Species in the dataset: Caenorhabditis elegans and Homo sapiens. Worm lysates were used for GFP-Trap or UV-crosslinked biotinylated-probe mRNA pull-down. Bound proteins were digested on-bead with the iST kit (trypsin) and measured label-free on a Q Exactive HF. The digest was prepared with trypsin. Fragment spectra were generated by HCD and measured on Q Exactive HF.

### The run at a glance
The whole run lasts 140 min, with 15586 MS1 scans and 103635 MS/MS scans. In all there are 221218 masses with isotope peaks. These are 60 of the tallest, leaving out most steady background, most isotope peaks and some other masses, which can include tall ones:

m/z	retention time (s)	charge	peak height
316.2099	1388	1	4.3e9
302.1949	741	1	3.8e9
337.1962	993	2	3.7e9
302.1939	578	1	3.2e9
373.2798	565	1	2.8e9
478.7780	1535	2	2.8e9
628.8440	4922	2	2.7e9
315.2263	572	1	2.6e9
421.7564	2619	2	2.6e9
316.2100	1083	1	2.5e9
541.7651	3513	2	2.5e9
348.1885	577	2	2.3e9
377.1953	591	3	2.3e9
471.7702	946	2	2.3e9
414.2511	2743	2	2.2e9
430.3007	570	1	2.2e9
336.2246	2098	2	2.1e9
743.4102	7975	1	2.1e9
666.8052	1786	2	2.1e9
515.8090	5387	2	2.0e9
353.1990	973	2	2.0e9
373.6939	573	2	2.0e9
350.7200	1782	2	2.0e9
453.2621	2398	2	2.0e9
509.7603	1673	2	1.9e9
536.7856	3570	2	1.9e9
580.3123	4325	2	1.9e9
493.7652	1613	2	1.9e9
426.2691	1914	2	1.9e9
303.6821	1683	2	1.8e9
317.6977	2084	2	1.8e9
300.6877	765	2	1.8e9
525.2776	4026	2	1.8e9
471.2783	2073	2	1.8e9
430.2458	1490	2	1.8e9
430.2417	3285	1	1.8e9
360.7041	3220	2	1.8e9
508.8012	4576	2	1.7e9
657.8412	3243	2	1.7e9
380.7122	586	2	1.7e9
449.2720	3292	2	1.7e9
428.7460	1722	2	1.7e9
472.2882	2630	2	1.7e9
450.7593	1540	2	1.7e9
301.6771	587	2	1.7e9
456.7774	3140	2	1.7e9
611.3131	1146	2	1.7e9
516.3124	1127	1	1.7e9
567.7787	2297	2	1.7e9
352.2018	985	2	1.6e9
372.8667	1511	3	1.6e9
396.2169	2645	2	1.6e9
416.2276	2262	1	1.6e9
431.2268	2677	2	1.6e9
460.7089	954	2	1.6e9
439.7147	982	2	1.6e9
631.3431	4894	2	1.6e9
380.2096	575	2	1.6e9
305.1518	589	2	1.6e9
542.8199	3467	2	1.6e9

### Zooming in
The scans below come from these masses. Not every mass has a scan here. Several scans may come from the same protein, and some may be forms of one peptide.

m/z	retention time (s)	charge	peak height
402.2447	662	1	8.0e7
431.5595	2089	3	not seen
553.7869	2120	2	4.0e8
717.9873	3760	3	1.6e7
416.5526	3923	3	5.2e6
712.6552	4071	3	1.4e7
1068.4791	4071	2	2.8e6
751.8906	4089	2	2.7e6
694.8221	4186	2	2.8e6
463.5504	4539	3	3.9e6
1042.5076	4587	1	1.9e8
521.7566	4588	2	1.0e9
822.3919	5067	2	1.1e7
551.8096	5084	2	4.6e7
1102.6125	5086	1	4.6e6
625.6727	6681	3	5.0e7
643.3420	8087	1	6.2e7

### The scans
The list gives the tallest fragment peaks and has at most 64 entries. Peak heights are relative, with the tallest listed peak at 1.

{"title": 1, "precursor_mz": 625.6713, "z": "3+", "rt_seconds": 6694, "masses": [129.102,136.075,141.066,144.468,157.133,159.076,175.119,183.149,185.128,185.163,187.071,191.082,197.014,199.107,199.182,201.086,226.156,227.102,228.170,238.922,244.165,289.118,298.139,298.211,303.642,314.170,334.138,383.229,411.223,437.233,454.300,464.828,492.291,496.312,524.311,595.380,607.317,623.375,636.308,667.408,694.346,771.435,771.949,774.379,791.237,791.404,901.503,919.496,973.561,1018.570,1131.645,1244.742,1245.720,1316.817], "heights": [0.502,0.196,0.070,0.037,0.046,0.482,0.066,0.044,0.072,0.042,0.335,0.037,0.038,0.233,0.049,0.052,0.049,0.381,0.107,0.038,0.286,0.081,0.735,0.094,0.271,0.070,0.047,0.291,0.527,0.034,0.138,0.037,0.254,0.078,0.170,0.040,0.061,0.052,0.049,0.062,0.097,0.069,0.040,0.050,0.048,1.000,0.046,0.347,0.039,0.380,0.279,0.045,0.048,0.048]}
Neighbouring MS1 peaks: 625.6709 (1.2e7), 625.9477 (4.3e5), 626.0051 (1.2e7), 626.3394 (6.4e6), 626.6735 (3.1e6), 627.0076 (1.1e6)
Best match: DAFPEAIIVKPSDIFGR, 0.99
Peak assignments:
ion	m/z
y1	175.12
y4	492.29
y5	607.32
y6	694.35
y7	791.40
y8	919.50
y9	1018.57
y10	1131.65
y11	1244.74
y14 2+	771.44
b2	187.07
b3	334.14
y7-NH3	774.38
a2	159.08
internal AI-CO	157.13
internal AI	185.13
internal PE-CO	199.11
internal EA	201.09
internal KP	226.16
internal PE	227.10
internal VK	228.17
internal PEA	298.14
internal AII	298.21
internal EAI	314.17
internal PEAI	411.22
internal PEAIIV	623.38

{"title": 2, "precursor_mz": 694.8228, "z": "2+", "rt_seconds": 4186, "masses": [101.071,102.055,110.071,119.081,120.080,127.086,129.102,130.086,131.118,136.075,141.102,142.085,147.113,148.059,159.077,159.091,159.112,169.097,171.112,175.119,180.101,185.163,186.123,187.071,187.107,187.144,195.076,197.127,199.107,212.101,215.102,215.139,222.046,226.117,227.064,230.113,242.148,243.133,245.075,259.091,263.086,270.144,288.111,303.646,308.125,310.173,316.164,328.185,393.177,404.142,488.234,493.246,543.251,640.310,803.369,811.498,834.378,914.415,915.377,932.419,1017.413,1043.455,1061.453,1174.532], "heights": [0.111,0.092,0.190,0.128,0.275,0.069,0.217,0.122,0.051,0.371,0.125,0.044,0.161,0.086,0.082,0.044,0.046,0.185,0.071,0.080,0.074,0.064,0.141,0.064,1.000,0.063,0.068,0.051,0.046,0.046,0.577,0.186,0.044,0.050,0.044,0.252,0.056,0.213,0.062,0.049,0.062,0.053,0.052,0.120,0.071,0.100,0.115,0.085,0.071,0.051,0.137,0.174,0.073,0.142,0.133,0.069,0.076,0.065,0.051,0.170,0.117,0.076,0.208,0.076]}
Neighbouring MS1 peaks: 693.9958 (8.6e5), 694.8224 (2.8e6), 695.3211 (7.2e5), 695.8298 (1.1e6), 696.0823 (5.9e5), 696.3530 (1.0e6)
Best match: DVIEEYFK(cm)C(cam)K, 0.75; or another sequence or form, 0.25
Peak assignments:
ion	m/z
y1	147.11
y3	493.25
y4	640.31
y5	803.37
y6	932.42
y7	1061.45
y8	1174.53
b2	215.10
b3	328.19
y1-H2O	129.10
y1-NH3	130.09
y6-H2O	914.42
y6-NH3	915.38
y7-H2O	1043.46
b3-H2O	310.17
a2	187.11
internal IE-CO	215.14
internal IE	243.13
internal EE	259.09
imm E	102.06
imm F	120.08
imm Y	136.08

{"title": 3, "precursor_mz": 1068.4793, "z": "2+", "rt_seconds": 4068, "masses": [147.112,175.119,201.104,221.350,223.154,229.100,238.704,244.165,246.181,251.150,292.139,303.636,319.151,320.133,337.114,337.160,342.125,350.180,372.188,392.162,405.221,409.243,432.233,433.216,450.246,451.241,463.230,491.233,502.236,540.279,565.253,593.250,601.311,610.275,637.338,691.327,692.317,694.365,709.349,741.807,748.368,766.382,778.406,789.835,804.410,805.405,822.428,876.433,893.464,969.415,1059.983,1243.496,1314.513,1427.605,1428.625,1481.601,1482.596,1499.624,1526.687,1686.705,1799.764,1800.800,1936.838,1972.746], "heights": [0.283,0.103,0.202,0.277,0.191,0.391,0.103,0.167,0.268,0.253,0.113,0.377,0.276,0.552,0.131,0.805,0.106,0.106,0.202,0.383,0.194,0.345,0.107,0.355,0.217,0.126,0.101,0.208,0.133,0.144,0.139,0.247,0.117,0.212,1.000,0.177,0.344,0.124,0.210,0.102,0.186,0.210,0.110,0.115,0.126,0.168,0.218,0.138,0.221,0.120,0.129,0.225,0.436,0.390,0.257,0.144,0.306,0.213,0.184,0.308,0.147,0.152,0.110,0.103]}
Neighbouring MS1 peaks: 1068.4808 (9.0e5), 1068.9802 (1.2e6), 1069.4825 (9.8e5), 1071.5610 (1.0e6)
Best match: QAHLC(cam)VLASN(deam)C(cam)DEPMYVK, 0.90
Peak assignments:
ion	m/z
y1	147.11
y2	246.18
y3	409.24
y4	540.28
y5	637.34
y6	766.38
y10	1243.50
y11	1314.51
y12	1427.61
y13	1526.69
y14	1686.71
y16	1936.84
b3	337.16
b4	450.25
b5	610.28
b6	709.35
b7	822.43
b8	893.46
b13	1499.62
y6-H2O	748.37
b3-H2O	319.15
b3-NH3	320.13
b4-H2O	432.23
b4-NH3	433.22
b5-NH3	593.25
b6-H2O	691.33
b6-NH3	692.32
b7-H2O	804.41
b7-NH3	805.41
b8-NH3	876.43
b13-H2O	1481.60
b13-NH3	1482.60
b13-NH3 2+	741.81
b14-H2O 2+	789.84
precursor-NH3 2+	1059.98
internal PM-CO	201.10
internal HL-CO	223.15
internal PM	229.10
internal HL	251.15
internal PMY	392.16
internal PMYV	491.23

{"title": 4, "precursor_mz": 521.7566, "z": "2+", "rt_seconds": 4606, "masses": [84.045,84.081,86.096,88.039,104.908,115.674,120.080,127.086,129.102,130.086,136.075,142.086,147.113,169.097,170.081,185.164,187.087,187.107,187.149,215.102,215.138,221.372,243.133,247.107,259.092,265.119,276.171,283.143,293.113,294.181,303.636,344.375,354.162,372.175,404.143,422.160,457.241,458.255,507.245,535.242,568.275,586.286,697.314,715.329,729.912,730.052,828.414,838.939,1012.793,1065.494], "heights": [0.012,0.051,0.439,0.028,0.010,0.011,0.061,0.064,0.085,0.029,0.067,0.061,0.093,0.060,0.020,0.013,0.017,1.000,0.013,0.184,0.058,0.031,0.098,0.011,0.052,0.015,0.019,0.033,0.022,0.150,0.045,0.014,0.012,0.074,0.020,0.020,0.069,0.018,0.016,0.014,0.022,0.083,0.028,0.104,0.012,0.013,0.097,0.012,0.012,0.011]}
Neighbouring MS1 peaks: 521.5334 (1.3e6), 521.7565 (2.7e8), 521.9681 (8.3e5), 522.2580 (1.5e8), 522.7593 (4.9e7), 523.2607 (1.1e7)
Best match: DVIEEYFK, 0.99
Peak assignments:
ion	m/z
y1	147.11
y2	294.18
y3	457.24
y4	586.29
y5	715.33
y6	828.41
b2	215.10
y1-H2O	129.10
y1-NH3	130.09
y2-H2O	276.17
y4-H2O	568.28
y5-H2O	697.31
a1	88.04
a2	187.11
internal IE-CO	215.14
internal IE	243.13
internal EE	259.09
internal EY-CO	265.12
internal EY	293.11
internal IEE	372.18
internal IEEY	535.24
imm E-H2O	84.05
imm K-NH3	84.08
imm L/I	86.10
imm F	120.08
imm Y	136.08

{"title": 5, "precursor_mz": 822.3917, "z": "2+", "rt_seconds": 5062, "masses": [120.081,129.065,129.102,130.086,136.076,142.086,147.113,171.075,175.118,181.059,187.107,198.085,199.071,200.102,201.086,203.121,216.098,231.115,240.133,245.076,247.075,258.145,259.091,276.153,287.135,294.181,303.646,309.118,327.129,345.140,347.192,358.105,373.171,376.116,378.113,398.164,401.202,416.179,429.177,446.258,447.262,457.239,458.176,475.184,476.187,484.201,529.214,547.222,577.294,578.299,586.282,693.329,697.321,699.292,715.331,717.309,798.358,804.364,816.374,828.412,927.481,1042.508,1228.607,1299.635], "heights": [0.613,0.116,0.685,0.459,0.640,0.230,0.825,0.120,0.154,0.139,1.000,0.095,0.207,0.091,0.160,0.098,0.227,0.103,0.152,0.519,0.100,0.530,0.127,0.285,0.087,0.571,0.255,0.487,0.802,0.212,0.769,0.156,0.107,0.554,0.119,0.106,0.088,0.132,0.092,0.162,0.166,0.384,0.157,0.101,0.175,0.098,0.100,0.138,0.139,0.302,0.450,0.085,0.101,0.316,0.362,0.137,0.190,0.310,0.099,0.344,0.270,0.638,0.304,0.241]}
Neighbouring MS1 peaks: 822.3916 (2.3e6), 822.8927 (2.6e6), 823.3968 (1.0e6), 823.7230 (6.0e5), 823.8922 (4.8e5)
Compared with scan 4, this peptide measures about 601.27 Da heavier. Shared peaks include scan 4's y1, y2, y3, y4, y5 and y6. Moved by the same mass: that scan's b2 to 816.37 (b7 here).
Best match: ESQAK(cm)DVIEEYFK, 0.75; or another sequence or form, 0.25
Peak assignments:
ion	m/z
y1	147.11
y2	294.18
y3	457.24
y4	586.28
y5	715.33
y6	828.41
y7	927.48
y8	1042.51
y9	1228.61
y10	1299.64
b3	345.14
b4	416.18
b6	717.31
b7	816.37
y1-H2O	129.10
y1-NH3	130.09
y5-H2O	697.32
b2-H2O	199.07
b3-H2O	327.13
b4-H2O	398.16
b6-H2O	699.29
b7-H2O	798.36
internal SQ-H2O	198.09
internal QA	200.10
internal SQ	216.10
internal AK(cm)	258.15
internal EE	259.09
internal SQA	287.14
internal AK(cm)D	373.17
internal K(cm)DV	401.20
imm F	120.08
imm Y	136.08

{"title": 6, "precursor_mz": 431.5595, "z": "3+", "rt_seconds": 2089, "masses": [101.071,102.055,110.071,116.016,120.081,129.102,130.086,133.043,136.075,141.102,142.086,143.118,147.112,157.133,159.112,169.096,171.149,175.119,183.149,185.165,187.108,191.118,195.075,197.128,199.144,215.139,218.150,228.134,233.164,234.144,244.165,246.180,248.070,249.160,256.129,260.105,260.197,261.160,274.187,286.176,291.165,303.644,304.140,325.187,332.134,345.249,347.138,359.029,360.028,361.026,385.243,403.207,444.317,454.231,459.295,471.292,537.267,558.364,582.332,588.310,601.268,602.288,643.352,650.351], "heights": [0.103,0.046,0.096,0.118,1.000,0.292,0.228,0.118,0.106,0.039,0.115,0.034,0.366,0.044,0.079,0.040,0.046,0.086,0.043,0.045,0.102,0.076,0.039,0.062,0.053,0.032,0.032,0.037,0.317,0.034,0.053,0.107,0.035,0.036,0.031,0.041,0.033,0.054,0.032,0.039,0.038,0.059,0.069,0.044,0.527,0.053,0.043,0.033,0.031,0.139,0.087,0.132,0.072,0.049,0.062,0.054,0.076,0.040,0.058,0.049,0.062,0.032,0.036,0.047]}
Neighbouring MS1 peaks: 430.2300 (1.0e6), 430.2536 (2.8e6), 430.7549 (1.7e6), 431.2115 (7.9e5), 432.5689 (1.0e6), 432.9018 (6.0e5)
Best match: K(cm)VVGC(cam)SC(cam)VVVK, 0.75; or another sequence or form, 0.25
Peak assignments:
ion	m/z
y1	147.11
y2	246.18
y3	345.25
y4	444.32
b2	286.18
b3	385.24
y1-H2O	129.10
y1-NH3	130.09
a1	159.11
imm C(cam)	133.04

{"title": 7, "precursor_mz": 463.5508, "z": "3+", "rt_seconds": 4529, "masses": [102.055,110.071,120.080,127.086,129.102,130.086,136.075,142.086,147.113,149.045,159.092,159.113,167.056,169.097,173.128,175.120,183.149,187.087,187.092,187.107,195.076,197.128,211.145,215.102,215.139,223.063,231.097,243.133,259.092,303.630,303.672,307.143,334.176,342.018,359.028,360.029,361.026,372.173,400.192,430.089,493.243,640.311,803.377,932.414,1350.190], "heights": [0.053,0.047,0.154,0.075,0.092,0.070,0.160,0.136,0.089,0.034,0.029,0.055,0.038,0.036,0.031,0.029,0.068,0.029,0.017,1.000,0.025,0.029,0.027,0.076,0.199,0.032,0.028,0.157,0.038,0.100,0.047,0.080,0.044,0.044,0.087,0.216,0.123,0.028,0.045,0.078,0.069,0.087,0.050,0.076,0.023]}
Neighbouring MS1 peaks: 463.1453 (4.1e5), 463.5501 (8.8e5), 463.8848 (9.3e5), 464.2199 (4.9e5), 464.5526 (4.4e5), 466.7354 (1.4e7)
Relative to scan 4, the neutral mass is about 346.13 Da heavier. The peaks in common include scan 4's b2 and y1. Shifted by that mass: scan 4's y2 to 640.31 (y4 here), y3 to 803.38 (y5 here), y4 to 932.41 (y6 here).
Best match: DVIEEYFK(cm)C(cam)K, 0.75; or another sequence or form, 0.25
Peak assignments:
ion	m/z
y1	147.11
y2	307.14
y3	493.24
y4	640.31
y5	803.38
y6	932.41
b2	215.10
y1-H2O	129.10
y1-NH3	130.09
a2	187.11
internal IE-CO	215.14
internal EE-CO	231.10
internal IE	243.13
internal EE	259.09
internal FK(cm)	334.18
internal IEE	372.17
imm E	102.06
imm F	120.08
imm Y	136.08

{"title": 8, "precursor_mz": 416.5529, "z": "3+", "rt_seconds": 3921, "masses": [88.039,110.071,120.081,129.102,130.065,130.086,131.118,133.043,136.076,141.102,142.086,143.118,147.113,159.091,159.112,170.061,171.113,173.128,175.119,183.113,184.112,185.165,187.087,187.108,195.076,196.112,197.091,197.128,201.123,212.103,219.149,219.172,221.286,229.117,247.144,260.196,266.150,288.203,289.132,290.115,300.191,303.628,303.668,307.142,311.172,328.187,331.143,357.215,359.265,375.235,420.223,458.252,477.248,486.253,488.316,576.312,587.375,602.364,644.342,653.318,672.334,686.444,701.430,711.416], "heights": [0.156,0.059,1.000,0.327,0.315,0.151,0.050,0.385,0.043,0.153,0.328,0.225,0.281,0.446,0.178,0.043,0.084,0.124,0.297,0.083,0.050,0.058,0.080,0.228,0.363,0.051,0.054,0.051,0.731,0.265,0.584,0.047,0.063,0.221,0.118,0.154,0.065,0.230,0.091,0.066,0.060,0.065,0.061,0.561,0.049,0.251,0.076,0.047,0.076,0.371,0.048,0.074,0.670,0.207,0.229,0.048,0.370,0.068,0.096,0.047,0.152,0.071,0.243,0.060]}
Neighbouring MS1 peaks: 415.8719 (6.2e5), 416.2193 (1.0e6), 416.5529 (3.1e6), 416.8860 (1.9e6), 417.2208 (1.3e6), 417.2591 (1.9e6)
Best match: K(cm)LGEWVGLC(cam)K, 0.75; or another sequence or form, 0.25
Peak assignments:
ion	m/z
y1	147.11
y2	307.14
y3	420.22
y4	477.25
y5	576.31
b2	300.19
b3	357.22
b4	486.25
b5	672.33
y1-H2O	129.10
y1-NH3	130.09
y2-H2O	289.13
y2-NH3	290.12
b2-NH3 2+	142.09
a1	159.11
a5	644.34
internal GLC(cam)	331.14
imm C(cam)	133.04
imm W	159.09

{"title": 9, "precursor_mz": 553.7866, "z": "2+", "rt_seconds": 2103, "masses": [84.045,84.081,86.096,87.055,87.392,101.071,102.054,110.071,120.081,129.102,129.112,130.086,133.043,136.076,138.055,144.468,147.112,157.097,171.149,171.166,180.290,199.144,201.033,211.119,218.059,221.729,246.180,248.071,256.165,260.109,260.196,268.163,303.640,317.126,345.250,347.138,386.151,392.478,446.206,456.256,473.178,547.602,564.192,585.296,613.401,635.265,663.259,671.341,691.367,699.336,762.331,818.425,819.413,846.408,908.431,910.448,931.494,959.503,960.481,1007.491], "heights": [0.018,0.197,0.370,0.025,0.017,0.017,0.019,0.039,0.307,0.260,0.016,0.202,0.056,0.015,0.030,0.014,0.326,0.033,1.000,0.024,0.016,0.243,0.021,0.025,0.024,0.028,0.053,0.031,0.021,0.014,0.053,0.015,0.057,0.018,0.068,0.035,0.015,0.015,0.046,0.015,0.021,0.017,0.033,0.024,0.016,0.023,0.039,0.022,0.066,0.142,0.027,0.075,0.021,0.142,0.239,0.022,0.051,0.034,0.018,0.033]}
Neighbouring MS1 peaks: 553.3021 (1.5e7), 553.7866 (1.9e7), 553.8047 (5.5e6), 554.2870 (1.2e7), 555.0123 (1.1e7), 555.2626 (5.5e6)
Best match: VVGC(cam)SC(cam)VVVK, 0.99
Peak assignments:
ion	m/z
y1	147.11
y2	246.18
y3	345.25
y8	908.43
y9	1007.49
b2	199.14
b3	256.17
b6	663.26
b7	762.33
y1-H2O	129.10
y1-NH3	130.09
y8-NH3 2+	446.21
a2	171.15
a6	635.27
internal VG	157.10
internal GC(cam)	218.06
internal C(cam)S	248.07
internal VGC(cam)	317.13
internal SC(cam)V	347.14
imm K-NH3	84.08
imm C(cam)	133.04

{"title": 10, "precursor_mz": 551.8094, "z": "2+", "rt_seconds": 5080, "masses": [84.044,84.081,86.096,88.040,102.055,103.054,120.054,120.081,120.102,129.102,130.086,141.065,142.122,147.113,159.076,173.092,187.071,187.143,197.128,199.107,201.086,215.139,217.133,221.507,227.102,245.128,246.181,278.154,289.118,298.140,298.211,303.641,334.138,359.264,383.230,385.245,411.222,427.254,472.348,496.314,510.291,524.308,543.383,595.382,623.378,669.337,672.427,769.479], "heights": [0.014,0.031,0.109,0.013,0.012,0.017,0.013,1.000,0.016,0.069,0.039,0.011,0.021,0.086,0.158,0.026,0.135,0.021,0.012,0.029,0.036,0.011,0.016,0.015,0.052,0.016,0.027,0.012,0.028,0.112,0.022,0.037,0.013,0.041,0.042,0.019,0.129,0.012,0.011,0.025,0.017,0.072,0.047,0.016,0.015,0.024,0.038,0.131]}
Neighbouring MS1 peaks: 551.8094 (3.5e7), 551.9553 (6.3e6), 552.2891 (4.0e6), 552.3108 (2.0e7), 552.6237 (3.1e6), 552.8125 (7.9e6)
Against scan 1, the neutral mass is about 772.39 Da lighter. The peaks in common include that scan's b2 and b3. Shifted by that mass, divided by the ion's charge: scan 1's y8 to 147.11 (y1 here), y9 to 246.18 (y2 here), y10 to 359.26 (y3 here), y11 to 472.35 (y4 here), y14 2+ to 385.25 (y7 2+ here).
Best match: DAFPEAIIVK, 0.99
Peak assignments:
ion	m/z
y1	147.11
y2	246.18
y3	359.26
y4	472.35
y5	543.38
y6	672.43
y7	769.48
y7 2+	385.25
b2	187.07
b3	334.14
y1-H2O	129.10
y1-NH3	130.09
a1	88.04
a2	159.08
internal EA-CO	173.09
internal PE-CO	199.11
internal EA	201.09
internal FP-CO	217.13
internal PE	227.10
internal FP	245.13
internal PEA	298.14
internal AII	298.21
internal PEAI	411.22
internal EAII	427.25
internal PEAII	524.31
internal PEAIIV	623.38
imm E-H2O	84.04
imm K-NH3	84.08
imm L/I	86.10
imm E	102.06
imm F	120.08

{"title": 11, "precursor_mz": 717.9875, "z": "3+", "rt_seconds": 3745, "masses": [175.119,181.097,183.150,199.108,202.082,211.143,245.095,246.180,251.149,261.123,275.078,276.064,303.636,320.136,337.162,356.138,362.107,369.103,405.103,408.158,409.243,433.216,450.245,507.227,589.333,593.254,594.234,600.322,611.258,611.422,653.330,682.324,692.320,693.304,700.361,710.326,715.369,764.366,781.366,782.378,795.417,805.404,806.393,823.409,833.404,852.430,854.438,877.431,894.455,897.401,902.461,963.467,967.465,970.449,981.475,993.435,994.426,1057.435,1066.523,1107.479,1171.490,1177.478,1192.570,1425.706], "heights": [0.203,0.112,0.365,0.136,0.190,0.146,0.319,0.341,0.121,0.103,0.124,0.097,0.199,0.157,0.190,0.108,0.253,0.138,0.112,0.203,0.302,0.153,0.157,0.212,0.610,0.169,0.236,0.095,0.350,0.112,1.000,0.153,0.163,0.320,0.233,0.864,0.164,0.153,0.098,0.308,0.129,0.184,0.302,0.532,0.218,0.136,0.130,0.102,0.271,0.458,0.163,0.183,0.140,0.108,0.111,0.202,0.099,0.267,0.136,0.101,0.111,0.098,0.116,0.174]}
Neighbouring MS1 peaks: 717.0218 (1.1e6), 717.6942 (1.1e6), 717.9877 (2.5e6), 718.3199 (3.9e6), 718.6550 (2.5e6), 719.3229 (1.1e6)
Relative to scan 3, the neutral mass is about 16.00 Da heavier. The peaks in common include scan 3's y2 and y3. Moved by the same mass: scan 3's y5 to 653.33, y6 to 782.38.
Best match: Q(deam)AHLC(cam)VLASNC(cam)DEPM(ox)YVK, 0.70; or another sequence or form, 0.30
Peak assignments:
ion	m/z
y2	246.18
y3	409.24
y5	653.33
y6	782.38
y7	897.40
y8	1057.44
b5	611.26
b6	710.33
b7	823.41
b8	894.46
b9	981.48
y5-CH4SO	589.33
y6-H2O	764.37
y7-CH4SO	833.40
y8-CH4SO	993.44
y9-CH4SO	1107.48
b3-H2O	320.14
b4-H2O	433.22
b5-H2O	593.25
b5-NH3	594.23
b6-H2O	692.32
b6-NH3	693.30
b7-H2O	805.40
b7-NH3	806.39
b8-NH3	877.43
b9-H2O	963.47
b17-H2O 2+	994.43
a7	795.42
internal SN	202.08
internal PM(ox)	245.10
internal HL	251.15
internal NC(cam)	275.08
internal C(cam)D	276.06
internal C(cam)DE	405.10
internal PM(ox)Y	408.16
internal PM(ox)YV	507.23

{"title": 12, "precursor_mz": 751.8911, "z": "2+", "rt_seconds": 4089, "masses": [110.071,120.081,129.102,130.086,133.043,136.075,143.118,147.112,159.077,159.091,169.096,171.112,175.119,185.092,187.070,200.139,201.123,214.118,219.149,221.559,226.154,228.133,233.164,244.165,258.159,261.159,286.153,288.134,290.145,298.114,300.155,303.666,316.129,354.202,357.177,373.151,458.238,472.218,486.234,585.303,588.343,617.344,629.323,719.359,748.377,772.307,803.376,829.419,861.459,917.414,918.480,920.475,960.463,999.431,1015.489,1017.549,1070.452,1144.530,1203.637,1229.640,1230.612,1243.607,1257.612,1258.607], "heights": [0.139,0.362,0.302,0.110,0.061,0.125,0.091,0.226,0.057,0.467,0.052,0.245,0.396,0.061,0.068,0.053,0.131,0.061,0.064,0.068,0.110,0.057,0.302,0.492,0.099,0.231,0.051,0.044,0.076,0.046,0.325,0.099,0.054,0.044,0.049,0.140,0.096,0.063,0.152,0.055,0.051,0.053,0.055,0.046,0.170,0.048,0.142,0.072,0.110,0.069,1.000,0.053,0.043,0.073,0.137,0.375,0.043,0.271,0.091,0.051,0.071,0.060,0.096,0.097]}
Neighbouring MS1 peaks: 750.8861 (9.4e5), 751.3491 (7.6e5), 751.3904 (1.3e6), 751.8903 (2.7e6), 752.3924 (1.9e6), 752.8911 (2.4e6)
Best match: LGEWVGLC(cam)K(cam)IDR, 0.75; or another sequence or form, 0.25
Peak assignments:
ion	m/z
y1	175.12
y2	290.15
y4	588.34
y5	748.38
y6	861.46
y7	918.48
y8	1017.55
y9	1203.64
b2	171.11
b3	300.16
b4	486.23
b5	585.30
a2	143.12
a4	458.24
internal GE-CO	159.08
internal GE	187.07
internal WV-CO	258.16
internal WV	286.15
internal EW-CO	288.13
internal EW	316.13
internal GEW	373.15
internal GEWV	472.22
imm C(cam)	133.04
imm W	159.09

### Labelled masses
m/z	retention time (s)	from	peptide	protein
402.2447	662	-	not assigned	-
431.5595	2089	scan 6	K(cm)VVGC(cam)SC(cam)VVVK (uncertain)	RPS12, if the peptide is right
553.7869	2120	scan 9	VVGC(cam)SC(cam)VVVK	RPS12
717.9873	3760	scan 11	Q(deam)AHLC(cam)VLASNC(cam)DEPM(ox)YVK (uncertain)	RPS12, if the peptide is right
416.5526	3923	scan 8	K(cm)LGEWVGLC(cam)K (uncertain)	RPS12, if the peptide is right
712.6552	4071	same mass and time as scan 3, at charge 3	QAHLC(cam)VLASN(deam)C(cam)DEPMYVK	RPS12
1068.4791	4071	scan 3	QAHLC(cam)VLASN(deam)C(cam)DEPMYVK	RPS12
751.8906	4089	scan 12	LGEWVGLC(cam)K(cam)IDR (uncertain)	RPS12, if the peptide is right
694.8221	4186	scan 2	DVIEEYFK(cm)C(cam)K (uncertain)	RPS12, if the peptide is right
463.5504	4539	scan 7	DVIEEYFK(cm)C(cam)K (uncertain)	RPS12, if the peptide is right
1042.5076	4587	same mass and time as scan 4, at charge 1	DVIEEYFK	RPS12
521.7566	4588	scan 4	DVIEEYFK	RPS12
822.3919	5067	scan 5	ESQAK(cm)DVIEEYFK (uncertain)	RPS12, if the peptide is right
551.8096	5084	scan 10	DAFPEAIIVK	NDUFA9
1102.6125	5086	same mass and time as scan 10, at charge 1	DAFPEAIIVK	NDUFA9
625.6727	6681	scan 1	DAFPEAIIVKPSDIFGR	NDUFA9
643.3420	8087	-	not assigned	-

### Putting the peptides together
- Scans 1 and 10: 2 peptides of NADH dehydrogenase [ubiquinone] 1 alpha subcomplex subunit 9, mitochondrial (NDUFA9, Q16795, Homo sapiens). These scans cover residues 193-209 of its 377 residues.
- Scans 3, 4 and 9: 3 peptides of Small ribosomal subunit protein eS12 (RPS12, P25398, Homo sapiens). These scans cover residues 46-63, 103-112 and 122-129 of its 132 residues. Scans 2, 5, 6, 7, 8, 11 and 12 may belong here too.